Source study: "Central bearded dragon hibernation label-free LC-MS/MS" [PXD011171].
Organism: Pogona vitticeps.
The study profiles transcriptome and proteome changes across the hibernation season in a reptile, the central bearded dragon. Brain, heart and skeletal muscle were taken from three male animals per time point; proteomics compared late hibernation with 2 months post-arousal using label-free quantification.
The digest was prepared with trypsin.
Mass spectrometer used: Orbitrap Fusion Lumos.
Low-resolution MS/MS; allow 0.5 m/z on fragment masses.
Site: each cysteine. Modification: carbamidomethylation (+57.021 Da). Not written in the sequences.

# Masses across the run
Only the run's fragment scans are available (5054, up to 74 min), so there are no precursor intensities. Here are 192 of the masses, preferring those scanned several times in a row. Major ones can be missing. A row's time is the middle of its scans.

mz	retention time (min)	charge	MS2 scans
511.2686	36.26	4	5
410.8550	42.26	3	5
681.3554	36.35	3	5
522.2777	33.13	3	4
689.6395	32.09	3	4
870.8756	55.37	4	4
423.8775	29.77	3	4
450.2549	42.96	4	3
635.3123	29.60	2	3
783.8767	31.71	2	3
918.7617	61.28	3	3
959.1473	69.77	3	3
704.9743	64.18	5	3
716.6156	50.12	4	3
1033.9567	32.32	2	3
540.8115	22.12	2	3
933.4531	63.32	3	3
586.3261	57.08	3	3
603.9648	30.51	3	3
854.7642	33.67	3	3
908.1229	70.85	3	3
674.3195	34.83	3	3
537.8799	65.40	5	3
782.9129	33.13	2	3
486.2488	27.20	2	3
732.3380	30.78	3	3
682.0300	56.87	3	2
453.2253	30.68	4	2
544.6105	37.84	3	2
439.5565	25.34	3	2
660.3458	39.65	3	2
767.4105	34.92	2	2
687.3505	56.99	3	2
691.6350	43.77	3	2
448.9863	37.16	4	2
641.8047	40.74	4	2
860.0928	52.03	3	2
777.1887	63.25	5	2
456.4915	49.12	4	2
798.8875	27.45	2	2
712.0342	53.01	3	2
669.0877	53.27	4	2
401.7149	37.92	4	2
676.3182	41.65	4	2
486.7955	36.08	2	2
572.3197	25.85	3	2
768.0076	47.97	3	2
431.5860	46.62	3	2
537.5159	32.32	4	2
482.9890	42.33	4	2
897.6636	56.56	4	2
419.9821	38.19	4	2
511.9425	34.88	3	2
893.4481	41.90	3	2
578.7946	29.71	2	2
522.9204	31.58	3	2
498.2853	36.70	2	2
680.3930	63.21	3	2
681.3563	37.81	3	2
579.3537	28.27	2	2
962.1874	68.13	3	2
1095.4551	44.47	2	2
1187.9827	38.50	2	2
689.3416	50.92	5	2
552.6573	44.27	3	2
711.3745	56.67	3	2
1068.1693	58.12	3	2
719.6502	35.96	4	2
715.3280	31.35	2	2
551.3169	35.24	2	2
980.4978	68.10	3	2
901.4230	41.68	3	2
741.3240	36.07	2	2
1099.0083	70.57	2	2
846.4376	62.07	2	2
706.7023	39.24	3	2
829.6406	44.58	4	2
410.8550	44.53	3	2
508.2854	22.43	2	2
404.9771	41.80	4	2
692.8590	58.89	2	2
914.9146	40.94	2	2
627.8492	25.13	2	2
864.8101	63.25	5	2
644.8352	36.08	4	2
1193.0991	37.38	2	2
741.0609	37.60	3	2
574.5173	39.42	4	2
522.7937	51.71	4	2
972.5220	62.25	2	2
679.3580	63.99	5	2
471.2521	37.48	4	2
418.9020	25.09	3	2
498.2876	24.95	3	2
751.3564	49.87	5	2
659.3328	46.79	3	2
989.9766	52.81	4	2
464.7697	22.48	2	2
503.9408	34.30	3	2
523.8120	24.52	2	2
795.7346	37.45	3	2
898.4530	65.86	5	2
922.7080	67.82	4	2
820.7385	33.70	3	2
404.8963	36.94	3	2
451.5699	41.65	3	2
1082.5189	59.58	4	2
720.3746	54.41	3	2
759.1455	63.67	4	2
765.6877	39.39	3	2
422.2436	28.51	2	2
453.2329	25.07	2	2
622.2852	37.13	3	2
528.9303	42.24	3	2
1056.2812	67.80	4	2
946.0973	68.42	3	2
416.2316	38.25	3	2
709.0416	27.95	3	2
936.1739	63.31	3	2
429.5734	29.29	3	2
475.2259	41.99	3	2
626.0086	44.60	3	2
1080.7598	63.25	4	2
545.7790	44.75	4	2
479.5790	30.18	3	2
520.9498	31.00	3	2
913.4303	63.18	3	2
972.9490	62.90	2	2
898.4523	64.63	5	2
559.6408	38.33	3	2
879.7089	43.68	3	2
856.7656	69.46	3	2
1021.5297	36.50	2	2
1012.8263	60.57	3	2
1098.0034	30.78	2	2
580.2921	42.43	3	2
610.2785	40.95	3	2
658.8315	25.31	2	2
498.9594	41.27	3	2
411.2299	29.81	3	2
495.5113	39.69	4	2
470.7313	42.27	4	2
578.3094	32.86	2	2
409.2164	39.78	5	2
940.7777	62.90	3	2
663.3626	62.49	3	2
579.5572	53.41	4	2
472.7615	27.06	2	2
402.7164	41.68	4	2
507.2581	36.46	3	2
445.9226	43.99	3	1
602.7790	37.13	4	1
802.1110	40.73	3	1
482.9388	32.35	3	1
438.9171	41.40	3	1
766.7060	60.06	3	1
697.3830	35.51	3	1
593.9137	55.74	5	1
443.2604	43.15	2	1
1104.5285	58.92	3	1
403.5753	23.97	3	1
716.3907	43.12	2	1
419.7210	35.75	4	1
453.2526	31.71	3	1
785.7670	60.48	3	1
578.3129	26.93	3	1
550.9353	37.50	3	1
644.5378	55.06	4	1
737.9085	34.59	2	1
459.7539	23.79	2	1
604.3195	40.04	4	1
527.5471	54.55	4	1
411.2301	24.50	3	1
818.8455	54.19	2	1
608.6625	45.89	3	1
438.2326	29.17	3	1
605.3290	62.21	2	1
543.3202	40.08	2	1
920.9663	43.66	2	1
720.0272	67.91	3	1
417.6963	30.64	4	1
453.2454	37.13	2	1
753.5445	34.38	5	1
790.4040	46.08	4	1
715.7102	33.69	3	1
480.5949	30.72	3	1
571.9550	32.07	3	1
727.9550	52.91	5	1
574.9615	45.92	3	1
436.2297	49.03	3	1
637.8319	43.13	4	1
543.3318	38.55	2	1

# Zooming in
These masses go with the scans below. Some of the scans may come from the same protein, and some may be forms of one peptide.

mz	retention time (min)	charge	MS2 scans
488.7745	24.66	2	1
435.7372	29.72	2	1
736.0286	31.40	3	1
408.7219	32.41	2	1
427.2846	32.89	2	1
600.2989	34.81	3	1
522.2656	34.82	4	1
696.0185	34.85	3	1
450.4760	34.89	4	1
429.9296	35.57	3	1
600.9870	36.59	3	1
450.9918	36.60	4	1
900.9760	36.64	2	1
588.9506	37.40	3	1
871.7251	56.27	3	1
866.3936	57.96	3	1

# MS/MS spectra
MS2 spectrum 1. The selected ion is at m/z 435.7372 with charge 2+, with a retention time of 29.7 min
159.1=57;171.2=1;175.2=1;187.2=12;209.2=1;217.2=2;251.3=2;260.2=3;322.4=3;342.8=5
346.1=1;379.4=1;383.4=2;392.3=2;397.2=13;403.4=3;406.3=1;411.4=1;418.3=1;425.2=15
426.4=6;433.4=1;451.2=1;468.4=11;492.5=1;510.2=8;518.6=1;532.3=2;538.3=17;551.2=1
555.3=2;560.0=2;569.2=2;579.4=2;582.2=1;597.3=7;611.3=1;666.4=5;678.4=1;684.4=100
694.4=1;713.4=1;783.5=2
Putative IDs:
- SVSEAHLK	0.99
Protein: Glial fibrillary acidic protein (GFAP, A0A6J0U1G0)
Assignments: 684.4 (y6), 159.1 (a2), 397.2 (y3), 187.2 (b2), 468.4 (y4), 597.3 (y5), 342.8 (y6²⁺), 666.4 (y6-H2O), 260.2 (y2), 403.4 (b4), 783.5 (y7)

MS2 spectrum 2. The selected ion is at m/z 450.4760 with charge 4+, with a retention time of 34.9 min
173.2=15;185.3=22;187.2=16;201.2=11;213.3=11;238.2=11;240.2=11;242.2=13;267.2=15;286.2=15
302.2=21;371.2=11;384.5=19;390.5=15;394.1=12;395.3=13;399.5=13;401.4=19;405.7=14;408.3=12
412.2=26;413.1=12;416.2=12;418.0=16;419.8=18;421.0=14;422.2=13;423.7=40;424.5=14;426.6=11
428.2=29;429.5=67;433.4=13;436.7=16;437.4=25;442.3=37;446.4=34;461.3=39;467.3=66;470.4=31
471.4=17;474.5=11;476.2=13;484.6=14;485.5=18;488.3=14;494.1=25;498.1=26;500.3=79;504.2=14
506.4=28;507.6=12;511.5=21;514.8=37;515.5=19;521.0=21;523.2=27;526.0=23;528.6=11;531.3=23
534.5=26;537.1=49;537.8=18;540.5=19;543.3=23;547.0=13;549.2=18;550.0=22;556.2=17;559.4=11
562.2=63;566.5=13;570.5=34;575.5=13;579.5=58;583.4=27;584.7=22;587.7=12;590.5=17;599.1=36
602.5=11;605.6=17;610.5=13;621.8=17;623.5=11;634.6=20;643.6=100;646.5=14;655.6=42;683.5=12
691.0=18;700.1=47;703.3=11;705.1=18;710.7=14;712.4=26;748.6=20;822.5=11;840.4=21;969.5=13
Putative IDs:
- DGEVIKESTQEHKEVA	0.99
Protein: Glial fibrillary acidic protein (GFAP, A0A6J0U1G0)
Assignments: 643.6 (y11²⁺), 500.3 (y13³⁺), 429.5 (y11³⁺ or b8²⁺), 467.3 (y12³⁺), 562.2 (y15³⁺), 579.5 (y10²⁺), 700.1 (y12²⁺), 514.8 (y9²⁺), 446.4 (y4), 583.4 (y5), 712.4 (y6), 840.4 (y7), 302.2 (b3), 173.2 (b2)

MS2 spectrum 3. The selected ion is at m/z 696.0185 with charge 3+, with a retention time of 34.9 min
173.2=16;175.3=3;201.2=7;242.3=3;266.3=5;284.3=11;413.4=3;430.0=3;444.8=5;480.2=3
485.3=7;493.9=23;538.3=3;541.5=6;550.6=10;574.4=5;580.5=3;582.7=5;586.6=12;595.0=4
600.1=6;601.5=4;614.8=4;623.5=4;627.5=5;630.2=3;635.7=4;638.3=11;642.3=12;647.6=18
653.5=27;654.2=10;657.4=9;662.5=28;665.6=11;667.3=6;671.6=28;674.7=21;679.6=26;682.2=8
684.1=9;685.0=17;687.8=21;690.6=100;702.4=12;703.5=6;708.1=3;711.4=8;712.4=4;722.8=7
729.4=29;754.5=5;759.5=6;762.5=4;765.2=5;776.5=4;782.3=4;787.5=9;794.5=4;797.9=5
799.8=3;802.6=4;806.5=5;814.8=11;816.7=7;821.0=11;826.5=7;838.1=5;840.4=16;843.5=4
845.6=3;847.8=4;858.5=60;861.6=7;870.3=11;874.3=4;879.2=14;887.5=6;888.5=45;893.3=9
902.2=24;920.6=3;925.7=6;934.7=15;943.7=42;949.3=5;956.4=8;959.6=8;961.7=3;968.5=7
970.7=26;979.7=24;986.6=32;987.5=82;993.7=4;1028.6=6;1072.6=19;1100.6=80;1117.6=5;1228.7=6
Putative IDs:
- TVETRDGEVIKESTQEHK	0.99
Protein: Glial fibrillary acidic protein (GFAP, A0A6J0U1G0)
Assignments: 987.5 (b9), 1100.6 (b10), 858.5 (y7), 888.5 (b8), 943.7 (y16²⁺), 986.6 (y8), 729.4 (y6), 662.5 (y17³⁺), 970.7 (b17²⁺), 679.6 (b12²⁺), 902.2 (b16²⁺), 493.9 (y8²⁺), 647.6 (b17³⁺), 840.4 (y7-H2O), 173.2 (a2), 934.7 (y16-H2O²⁺), 879.2 (y15²⁺), 702.4 (b6), 642.3 (y5), 586.6 (y15³⁺), 284.3 (y2), 550.6 (y9²⁺), 684.1 (y12-H2O²⁺), 711.4 (y6-H2O), 968.5 (y8-H2O), 201.2 (b2), 1228.7 (b11), 703.5 (b6 isotope), 759.5 (b7), 444.8 (b8²⁺), 413.4 (y3)

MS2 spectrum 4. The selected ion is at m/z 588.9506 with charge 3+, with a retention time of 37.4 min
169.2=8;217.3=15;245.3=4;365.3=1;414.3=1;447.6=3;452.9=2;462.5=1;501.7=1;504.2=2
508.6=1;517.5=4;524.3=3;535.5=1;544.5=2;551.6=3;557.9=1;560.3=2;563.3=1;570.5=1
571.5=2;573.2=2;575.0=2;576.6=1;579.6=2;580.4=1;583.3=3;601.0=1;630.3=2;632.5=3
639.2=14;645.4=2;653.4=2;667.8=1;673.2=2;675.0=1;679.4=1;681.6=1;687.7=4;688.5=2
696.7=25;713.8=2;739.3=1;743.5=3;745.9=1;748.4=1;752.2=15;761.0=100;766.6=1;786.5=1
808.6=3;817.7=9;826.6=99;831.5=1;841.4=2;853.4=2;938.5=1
Putative IDs:
- IMEDNEERMNRLSK	0.99
Protein: Glutamate decarboxylase 2 (GAD2, A0A6J0UD59)
Assignments: 761.0 (y12²⁺), 826.6 (y13²⁺), 696.7 (y11²⁺), 752.2 (y12-H2O²⁺ or y12-NH3²⁺), 217.3 (a2 or y2-NH3), 639.2 (y10²⁺), 817.7 (y13-H2O²⁺ or y13-NH3²⁺), 517.5 (y8²⁺), 245.3 (b2), 551.6 (y13³⁺), 575.0 (b9²⁺), 452.9 (y7²⁺)

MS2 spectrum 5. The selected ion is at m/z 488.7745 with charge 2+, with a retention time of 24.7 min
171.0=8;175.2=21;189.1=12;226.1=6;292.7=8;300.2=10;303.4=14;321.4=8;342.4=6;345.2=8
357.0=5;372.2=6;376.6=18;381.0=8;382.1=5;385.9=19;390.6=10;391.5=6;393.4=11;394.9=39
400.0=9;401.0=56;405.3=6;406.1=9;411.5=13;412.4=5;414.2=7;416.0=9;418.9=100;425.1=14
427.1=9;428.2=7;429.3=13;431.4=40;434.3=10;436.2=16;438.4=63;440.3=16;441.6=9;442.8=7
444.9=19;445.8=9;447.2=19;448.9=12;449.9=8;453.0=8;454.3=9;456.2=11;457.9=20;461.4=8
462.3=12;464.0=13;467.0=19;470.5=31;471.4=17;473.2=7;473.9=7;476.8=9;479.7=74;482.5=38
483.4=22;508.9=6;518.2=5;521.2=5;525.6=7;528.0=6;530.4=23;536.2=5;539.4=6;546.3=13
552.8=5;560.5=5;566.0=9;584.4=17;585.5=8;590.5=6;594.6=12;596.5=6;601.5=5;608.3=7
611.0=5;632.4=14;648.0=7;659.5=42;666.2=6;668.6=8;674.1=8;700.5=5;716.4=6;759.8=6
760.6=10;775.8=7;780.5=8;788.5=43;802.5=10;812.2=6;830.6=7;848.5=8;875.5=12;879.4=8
Putative IDs:
- TSDIEKRK	0.60
Protein: Exophilin-5 isoform X1 (EXPH5, A0A6J0UL41), if the peptide is right
Assignments: 479.7 (prec-H2O²⁺), 438.4 (y7²⁺), 788.5 (y6), 431.4 (y3), 394.9 (y6²⁺), 303.4 (y2), 546.3 (b5), 189.1 (b2), 875.5 (y7), 171.0 (b2-H2O), 414.2 (y3-NH3), 830.6 (b7)

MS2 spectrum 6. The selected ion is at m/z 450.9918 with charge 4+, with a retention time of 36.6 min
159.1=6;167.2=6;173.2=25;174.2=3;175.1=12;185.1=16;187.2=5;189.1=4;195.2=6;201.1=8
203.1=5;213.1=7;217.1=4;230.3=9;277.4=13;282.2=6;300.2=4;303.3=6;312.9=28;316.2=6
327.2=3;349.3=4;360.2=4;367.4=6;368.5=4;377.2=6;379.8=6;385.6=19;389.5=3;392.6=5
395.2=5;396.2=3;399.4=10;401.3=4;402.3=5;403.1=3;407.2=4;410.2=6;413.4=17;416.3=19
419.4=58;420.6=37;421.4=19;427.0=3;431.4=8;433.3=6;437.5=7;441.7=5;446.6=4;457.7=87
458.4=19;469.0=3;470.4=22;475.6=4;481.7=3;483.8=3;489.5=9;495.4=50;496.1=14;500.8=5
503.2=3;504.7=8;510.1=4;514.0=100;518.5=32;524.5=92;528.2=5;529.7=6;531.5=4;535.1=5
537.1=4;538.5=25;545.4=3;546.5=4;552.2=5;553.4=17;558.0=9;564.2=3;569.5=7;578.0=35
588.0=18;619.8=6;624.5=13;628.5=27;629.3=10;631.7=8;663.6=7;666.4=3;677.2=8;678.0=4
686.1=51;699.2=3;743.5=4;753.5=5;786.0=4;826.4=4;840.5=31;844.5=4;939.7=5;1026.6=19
Putative IDs:
- ETSLDTKSVSEAHLKR	0.99
Protein: Glial fibrillary acidic protein (GFAP, A0A6J0U1G0)
Assignments: 514.0 (y9²⁺), 524.5 (y14³⁺ or b10²⁺), 457.7 (y12³⁺), 419.4 (y11³⁺), 686.1 (y12²⁺), 495.4 (y13³⁺), 578.0 (y10²⁺), 840.5 (y7), 312.9 (y5²⁺), 628.5 (y11²⁺), 470.4 (y8²⁺), 385.6 (y10³⁺), 416.3 (y3), 1026.6 (y9), 553.4 (y4), 277.4 (y4²⁺), 624.5 (y5), 175.1 (y1), 399.4 (y3-NH3), 558.0 (y15³⁺), 303.3 (y2), 939.7 (y8), 753.5 (y6), 203.1 (a2)

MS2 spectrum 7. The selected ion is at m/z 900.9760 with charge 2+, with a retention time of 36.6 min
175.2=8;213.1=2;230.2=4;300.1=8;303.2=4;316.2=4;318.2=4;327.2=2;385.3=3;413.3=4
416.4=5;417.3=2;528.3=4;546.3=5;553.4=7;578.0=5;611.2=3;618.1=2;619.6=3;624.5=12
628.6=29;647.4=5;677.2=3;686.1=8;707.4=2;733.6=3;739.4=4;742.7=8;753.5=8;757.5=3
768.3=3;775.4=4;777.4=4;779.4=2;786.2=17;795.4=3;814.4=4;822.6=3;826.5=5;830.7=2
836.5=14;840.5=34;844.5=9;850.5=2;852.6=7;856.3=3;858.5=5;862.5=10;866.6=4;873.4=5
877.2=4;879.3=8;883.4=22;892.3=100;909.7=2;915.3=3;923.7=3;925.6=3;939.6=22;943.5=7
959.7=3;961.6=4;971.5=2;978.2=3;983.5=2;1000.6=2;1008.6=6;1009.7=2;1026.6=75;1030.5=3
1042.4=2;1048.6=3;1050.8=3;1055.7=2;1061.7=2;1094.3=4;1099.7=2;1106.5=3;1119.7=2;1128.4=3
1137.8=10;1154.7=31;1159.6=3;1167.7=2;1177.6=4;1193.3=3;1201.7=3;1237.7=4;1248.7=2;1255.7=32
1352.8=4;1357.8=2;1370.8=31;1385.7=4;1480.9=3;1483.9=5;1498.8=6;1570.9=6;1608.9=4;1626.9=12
Same neutral mass as scan 6, at another charge and at about the same time. Shared peaks include that scan's y4, y5, y6, y7, y8, y9, y11²⁺ and y12²⁺.
Putative IDs:
- ETSLDTKSVSEAHLKR	0.99
Protein: Glial fibrillary acidic protein (GFAP, A0A6J0U1G0)
Assignments: 892.3 (prec-H2O²⁺), 1026.6 (y9), 840.5 (y7), 1255.7 (y11), 1370.8 (y12), 1154.7 (y10), 628.6 (y11²⁺), 939.6 (y8), 786.2 (y14²⁺), 836.5 (y15²⁺), 624.5 (y5), 1626.9 (b15), 862.5 (b8), 1137.8 (y10-NH3), 844.5 (b8-H2O), 175.2 (y1), 686.1 (y12²⁺), 300.1 (b3-H2O), 753.5 (y6), 943.5 (b9-H2O), 553.4 (y4), 1570.9 (y14), 1498.8 (b14), 1008.6 (y9-H2O), 416.4 (y3), 546.3 (b5), 1483.9 (y13), 647.4 (b6), 318.2 (b3), 1608.9 (b15-H2O), 775.4 (b7), 413.3 (b4-H2O), 1352.8 (y12-H2O), 1385.7 (b13), 528.3 (b5-H2O), 1237.7 (y11-H2O), 961.6 (b9), 303.2 (y2), 1177.6 (b11), 1048.6 (b10), 757.5 (b7-H2O), 1159.6 (b11-H2O), 1030.5 (b10-H2O), 1248.7 (b12), 213.1 (b2-H2O)

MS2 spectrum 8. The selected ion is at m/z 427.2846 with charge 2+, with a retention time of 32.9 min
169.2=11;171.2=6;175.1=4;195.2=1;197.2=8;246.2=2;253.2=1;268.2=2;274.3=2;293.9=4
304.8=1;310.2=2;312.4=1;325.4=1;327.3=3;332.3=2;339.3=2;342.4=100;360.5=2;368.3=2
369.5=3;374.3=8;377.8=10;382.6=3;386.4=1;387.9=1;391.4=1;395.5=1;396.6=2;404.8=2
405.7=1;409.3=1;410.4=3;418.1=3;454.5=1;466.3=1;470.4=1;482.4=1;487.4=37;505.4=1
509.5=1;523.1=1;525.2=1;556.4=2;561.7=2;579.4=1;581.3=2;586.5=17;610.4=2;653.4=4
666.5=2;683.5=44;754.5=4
Putative IDs:
- VAPVIKAR	0.99
Protein: Glutamate decarboxylase 2 (GAD2, A0A6J0UD59)
Assignments: 342.4 (y6²⁺), 683.5 (y6), 487.4 (y4), 586.5 (y5), 377.8 (y7²⁺), 374.3 (y3), 171.2 (b2), 175.1 (y1), 754.5 (y7), 293.9 (y5²⁺), 268.2 (b3)

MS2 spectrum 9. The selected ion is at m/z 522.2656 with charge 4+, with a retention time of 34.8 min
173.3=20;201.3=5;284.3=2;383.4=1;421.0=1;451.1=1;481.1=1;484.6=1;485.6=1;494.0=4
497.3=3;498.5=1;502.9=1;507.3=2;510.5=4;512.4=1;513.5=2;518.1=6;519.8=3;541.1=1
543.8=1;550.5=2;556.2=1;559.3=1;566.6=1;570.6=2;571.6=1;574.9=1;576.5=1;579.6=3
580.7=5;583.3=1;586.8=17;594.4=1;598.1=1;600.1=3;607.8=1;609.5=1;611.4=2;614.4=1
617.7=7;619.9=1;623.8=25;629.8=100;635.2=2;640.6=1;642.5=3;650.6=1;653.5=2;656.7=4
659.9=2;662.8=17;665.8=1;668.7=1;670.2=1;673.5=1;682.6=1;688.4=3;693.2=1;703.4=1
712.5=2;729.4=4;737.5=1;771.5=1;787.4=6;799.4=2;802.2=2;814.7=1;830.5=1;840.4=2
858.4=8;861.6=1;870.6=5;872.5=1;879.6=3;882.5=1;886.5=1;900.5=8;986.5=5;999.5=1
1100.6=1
Same neutral mass as scan 3, at another charge and at about the same time. The peaks in common include scan 3's b2, y2, y5, y6, y7, y8, y9²⁺ and y17³⁺.
Putative IDs:
- TVETRDGEVIKESTQEHK	0.99
Protein: Glial fibrillary acidic protein (GFAP, A0A6J0U1G0)
Assignments: 629.8 (y16³⁺), 623.8 (y16-H2O³⁺ or y16-NH3³⁺), 173.3 (a2), 662.8 (y17³⁺), 858.4 (y7), 986.5 (y8), 201.3 (b2), 729.4 (y6), 600.1 (y10²⁺), 642.5 (y5), 840.4 (y7-H2O), 712.5 (y6-NH3), 284.3 (y2), 550.5 (y9²⁺)

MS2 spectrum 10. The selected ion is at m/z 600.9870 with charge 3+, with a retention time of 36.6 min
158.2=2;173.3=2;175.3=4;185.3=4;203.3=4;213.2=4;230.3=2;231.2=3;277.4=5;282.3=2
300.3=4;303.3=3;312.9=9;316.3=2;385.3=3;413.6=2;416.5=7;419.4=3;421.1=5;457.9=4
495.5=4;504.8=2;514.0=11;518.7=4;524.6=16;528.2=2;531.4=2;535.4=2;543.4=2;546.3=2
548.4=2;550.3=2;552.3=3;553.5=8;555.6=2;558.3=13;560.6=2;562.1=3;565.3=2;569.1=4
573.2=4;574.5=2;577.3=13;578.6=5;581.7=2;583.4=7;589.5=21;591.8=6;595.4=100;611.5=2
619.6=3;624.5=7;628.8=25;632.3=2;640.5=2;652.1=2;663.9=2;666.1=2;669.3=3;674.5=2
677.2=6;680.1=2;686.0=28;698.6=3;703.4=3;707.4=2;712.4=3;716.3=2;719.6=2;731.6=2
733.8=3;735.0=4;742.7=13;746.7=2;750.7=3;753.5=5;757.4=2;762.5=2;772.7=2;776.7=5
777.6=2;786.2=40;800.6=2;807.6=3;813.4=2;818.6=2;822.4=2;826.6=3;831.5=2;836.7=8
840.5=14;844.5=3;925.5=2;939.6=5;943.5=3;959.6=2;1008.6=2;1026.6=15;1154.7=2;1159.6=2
Same neutral mass as scan 6, at another charge and at about the same time. Recurring here: that scan's y6, y7, y8, y9, y9²⁺, y11²⁺, y12²⁺ and y15³⁺.
Putative IDs:
- ETSLDTKSVSEAHLKR	0.99
Protein: Glial fibrillary acidic protein (GFAP, A0A6J0U1G0)
Assignments: 595.4 (prec-H2O³⁺), 786.2 (y14²⁺), 686.0 (y12²⁺), 628.8 (y11²⁺), 589.5 (b11²⁺), 524.6 (y14³⁺ or b10²⁺), 1026.6 (y9), 840.5 (y7), 742.7 (y13²⁺), 558.3 (y15³⁺), 514.0 (y9²⁺), 312.9 (y5²⁺), 553.5 (y4), 836.7 (y15²⁺), 624.5 (y5), 939.6 (y8), 753.5 (y6), 175.3 (y1), 231.2 (b2), 844.5 (b8-H2O), 943.5 (b9-H2O), 303.3 (y2), 546.3 (b5), 528.2 (b5-H2O), 1154.7 (y10)

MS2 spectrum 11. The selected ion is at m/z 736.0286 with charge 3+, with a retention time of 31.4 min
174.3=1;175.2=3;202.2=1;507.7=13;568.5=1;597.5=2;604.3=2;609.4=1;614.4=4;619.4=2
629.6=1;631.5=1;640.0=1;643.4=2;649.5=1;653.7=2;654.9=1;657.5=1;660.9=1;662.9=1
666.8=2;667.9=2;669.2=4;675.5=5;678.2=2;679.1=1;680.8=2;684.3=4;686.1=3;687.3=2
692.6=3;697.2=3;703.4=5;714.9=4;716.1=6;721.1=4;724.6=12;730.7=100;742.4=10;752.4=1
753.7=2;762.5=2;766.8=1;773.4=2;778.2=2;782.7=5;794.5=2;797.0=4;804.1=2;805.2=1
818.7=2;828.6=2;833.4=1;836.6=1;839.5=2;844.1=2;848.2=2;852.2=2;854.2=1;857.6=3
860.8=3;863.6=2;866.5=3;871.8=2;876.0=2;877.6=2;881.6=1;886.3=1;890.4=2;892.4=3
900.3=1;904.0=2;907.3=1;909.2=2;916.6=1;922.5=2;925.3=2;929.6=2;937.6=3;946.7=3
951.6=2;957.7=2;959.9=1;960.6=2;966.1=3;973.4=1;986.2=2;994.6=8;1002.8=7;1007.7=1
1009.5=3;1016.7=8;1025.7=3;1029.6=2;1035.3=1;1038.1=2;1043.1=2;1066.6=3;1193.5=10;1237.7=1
Putative IDs:
- NSGGGNRGSYQDRDKPTQIR	0.99
Protein: T-complex protein 1 subunit delta (CCT4, A0A6J0TJ35)
Assignments: 507.7 (y8²⁺), 742.4 (y6), 1193.5 (b12), 1016.7 (b19²⁺), 675.5 (b13²⁺), 782.7 (y13²⁺), 797.0 (b15²⁺), 614.4 (y5), 175.2 (y1), 857.6 (y7), 839.5 (y7-H2O)

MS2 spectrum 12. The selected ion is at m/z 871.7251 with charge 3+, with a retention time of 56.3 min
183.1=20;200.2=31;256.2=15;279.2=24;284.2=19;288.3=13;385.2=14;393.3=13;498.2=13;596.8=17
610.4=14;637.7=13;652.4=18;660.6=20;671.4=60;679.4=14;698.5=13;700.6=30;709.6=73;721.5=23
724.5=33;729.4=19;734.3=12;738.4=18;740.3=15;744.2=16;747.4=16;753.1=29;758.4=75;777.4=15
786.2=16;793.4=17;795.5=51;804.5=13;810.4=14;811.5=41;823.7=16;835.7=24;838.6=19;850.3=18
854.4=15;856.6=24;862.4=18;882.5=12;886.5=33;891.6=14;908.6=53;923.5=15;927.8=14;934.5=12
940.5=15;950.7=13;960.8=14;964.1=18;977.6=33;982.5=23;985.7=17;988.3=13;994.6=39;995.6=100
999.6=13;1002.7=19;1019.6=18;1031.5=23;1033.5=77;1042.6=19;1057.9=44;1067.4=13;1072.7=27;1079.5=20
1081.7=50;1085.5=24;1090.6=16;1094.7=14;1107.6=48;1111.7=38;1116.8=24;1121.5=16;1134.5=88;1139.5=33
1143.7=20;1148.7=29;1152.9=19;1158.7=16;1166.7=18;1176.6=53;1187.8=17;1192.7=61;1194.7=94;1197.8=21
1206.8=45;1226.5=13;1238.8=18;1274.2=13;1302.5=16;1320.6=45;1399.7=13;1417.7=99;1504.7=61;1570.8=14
Putative IDs:
- MMECGSTM[+15.9949]VSYQPLGDKVNFFR	0.80
- MM[+15.9949]ECGSTMVSYQPLGDKVNFFR	0.10
- M[+15.9949]MECGSTMVSYQPLGDKVNFFR	0.05
The doubt is over which residue is modified.
Protein: Glutamate decarboxylase 2 (GAD2, A0A6J0UD59)
Assignments (first sequence): 1192.7 (y10), 1320.6 (y11), 1111.7 (y19²⁺), 835.7 (y14²⁺), 1031.5 (y18²⁺), 982.5 (y8), 793.4 (y6-NH3), 786.2 (y13²⁺), 1570.8 (y13), 810.4 (y6)

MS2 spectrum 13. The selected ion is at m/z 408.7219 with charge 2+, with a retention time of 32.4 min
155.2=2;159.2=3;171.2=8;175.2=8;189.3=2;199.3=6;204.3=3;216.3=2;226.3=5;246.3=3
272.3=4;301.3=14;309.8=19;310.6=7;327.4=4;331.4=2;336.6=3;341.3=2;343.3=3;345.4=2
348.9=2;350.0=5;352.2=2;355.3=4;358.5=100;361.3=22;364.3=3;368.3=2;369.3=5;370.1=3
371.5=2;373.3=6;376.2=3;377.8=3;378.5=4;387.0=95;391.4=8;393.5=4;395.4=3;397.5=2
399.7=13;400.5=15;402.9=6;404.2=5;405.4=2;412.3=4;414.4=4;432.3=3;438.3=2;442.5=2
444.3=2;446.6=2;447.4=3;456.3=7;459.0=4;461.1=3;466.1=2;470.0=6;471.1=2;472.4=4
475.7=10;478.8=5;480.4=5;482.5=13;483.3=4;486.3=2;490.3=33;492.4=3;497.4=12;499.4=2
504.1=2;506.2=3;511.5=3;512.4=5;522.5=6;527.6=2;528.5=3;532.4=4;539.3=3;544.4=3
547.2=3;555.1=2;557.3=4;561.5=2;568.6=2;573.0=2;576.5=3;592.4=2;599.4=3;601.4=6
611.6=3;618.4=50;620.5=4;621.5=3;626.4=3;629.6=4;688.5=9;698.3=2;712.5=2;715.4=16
Putative IDs: none found

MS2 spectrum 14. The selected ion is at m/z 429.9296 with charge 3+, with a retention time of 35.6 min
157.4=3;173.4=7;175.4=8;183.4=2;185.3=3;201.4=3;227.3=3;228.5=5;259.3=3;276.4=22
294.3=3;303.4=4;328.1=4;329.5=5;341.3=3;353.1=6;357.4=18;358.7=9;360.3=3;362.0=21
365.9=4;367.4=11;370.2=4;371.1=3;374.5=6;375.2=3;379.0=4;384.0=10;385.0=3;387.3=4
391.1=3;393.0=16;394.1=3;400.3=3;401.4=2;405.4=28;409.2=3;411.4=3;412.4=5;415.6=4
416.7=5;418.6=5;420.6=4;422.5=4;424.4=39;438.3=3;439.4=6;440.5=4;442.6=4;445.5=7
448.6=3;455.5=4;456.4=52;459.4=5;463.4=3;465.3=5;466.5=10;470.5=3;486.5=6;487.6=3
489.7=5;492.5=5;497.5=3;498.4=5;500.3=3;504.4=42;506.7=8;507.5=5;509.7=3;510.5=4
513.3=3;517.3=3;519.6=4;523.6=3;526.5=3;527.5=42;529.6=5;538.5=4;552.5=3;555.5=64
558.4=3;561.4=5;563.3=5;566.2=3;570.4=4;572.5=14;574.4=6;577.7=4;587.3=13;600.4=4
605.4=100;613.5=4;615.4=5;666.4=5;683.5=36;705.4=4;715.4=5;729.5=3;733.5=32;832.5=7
Putative IDs:
- RSIVVKTVETR	0.99
Protein: Glial fibrillary acidic protein (GFAP, A0A6J0U1G0)
Assignments: 605.4 (y5), 555.5 (b5), 456.4 (b4), 504.4 (y4), 683.5 (b6), 733.5 (y6), 405.4 (y3), 276.4 (y2), 357.4 (b3), 393.0 (b7²⁺), 367.4 (y6²⁺), 384.0 (b7-H2O²⁺), 466.5 (y8²⁺), 832.5 (y7)

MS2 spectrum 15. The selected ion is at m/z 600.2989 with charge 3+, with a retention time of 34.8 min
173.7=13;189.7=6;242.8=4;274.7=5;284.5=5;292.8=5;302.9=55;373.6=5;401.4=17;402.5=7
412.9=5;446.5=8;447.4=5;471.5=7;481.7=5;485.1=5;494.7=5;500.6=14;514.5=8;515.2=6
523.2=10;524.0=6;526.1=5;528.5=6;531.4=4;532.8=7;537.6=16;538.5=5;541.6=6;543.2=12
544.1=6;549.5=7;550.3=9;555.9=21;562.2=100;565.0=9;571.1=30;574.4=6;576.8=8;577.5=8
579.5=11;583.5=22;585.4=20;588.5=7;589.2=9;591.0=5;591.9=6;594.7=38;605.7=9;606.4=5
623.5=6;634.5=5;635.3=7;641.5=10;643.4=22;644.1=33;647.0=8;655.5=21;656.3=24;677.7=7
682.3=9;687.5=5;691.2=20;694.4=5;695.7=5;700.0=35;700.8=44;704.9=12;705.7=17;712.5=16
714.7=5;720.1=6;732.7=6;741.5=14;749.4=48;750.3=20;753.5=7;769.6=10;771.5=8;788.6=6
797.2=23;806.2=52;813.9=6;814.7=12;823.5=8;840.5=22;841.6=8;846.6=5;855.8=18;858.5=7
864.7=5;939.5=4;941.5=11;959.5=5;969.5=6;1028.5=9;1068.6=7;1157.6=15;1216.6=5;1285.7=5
The same neutral mass as scan 2, at another charge and at about the same time. Shared peaks include that scan's y4, y5, y6, y7, y10²⁺, y11²⁺, y12²⁺ and y15³⁺.
Putative IDs:
- DGEVIKESTQEHKEVA	0.99
Protein: Glial fibrillary acidic protein (GFAP, A0A6J0U1G0)
Assignments: 562.2 (y15³⁺), 806.2 (b14²⁺), 749.4 (y13²⁺), 594.7 (prec-H2O³⁺), 700.0 (y12²⁺), 797.2 (b14-H2O²⁺), 643.4 (y11²⁺), 583.5 (y5), 840.5 (y7), 691.2 (y12-H2O²⁺), 855.8 (b15²⁺), 712.5 (y6), 1157.6 (y10), 741.5 (b13²⁺), 543.2 (y14³⁺), 941.5 (y8), 579.5 (y10²⁺), 1028.5 (y9), 446.5 (y4), 514.5 (b5), 841.6 (y7 isotope), 771.5 (b7), 823.5 (y7-NH3), 858.5 (b8), 753.5 (b7-H2O), 813.9 (y14²⁺), 1285.7 (y11), 959.5 (b9), 1216.6 (b11), 694.4 (y6-H2O)

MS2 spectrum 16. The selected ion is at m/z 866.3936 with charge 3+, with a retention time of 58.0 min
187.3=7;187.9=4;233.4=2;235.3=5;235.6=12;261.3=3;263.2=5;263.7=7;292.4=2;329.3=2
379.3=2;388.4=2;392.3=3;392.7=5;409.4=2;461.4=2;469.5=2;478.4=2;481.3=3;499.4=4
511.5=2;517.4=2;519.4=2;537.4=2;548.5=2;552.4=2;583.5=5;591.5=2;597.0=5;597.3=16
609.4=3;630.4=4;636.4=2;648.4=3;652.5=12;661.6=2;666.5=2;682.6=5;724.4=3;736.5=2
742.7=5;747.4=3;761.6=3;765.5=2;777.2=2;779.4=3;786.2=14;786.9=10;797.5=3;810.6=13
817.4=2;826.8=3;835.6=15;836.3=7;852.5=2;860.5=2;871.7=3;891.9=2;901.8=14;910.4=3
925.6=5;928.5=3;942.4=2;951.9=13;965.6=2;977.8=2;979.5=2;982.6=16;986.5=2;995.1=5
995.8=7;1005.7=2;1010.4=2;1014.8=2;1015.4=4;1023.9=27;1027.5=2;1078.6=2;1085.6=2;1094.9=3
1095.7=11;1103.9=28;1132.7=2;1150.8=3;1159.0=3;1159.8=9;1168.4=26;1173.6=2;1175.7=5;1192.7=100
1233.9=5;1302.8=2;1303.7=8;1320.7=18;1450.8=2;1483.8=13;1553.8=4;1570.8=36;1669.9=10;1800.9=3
Putative IDs:
- MMECGSTMVSYQPLGDKVNFFR	0.99
Protein: Glutamate decarboxylase 2 (GAD2, A0A6J0UD59)
Assignments: 1192.7 (y10), 1570.8 (y13), 1103.9 (y19²⁺), 1023.9 (y18²⁺), 1168.4 (y20²⁺), 1320.7 (y11), 597.3 (y10²⁺), 982.6 (y8), 835.6 (y14²⁺), 786.2 (y13²⁺), 1483.8 (y12), 951.9 (y16²⁺), 810.6 (y6), 235.6 (y3²⁺), 1095.7 (y9), 1669.9 (y14), 1303.7 (y11-NH3), 1175.7 (y10-NH3), 263.2 (b2), 995.1 (y17²⁺), 925.6 (y7), 1553.8 (y13-NH3), 630.4 (b11-H2O²⁺), 1800.9 (y15), 392.3 (b3), 797.5 (b7), 928.5 (b8), 910.4 (b8-H2O), 548.5 (y9²⁺), 965.6 (y8-NH3), 1027.5 (b9)

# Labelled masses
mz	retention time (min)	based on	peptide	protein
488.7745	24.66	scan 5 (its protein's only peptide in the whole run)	TSDIEKRK (uncertain)	EXPH5, if the peptide is right (rests on one peptide)
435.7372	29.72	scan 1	SVSEAHLK	GFAP
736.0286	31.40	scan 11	NSGGGNRGSYQDRDKPTQIR	CCT4
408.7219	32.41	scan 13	unassigned	-
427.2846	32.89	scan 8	VAPVIKAR	GAD2
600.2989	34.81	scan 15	DGEVIKESTQEHKEVA	GFAP
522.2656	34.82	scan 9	TVETRDGEVIKESTQEHK	GFAP
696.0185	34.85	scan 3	TVETRDGEVIKESTQEHK	GFAP
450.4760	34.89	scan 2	DGEVIKESTQEHKEVA	GFAP
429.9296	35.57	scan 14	RSIVVKTVETR	GFAP
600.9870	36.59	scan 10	ETSLDTKSVSEAHLKR	GFAP
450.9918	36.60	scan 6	ETSLDTKSVSEAHLKR	GFAP
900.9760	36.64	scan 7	ETSLDTKSVSEAHLKR	GFAP
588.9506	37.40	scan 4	IMEDNEERMNRLSK	GAD2
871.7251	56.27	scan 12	MMECGSTM[+15.9949]VSYQPLGDKVNFFR (site uncertain)	GAD2
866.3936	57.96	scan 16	MMECGSTMVSYQPLGDKVNFFR	GAD2

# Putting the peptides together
- Scans 1, 2, 3, 6, 7, 9, 10, 14 and 15: 5 peptides of Glial fibrillary acidic protein (GFAP, A0A6J0U1G0). These scans cover residues 405-446 of its 446 residues.
- Scans 4, 8, 12 and 16: 3 peptides of Glutamate decarboxylase 2 (GAD2, A0A6J0UD59). These scans cover residues 514-557 of its 584 residues.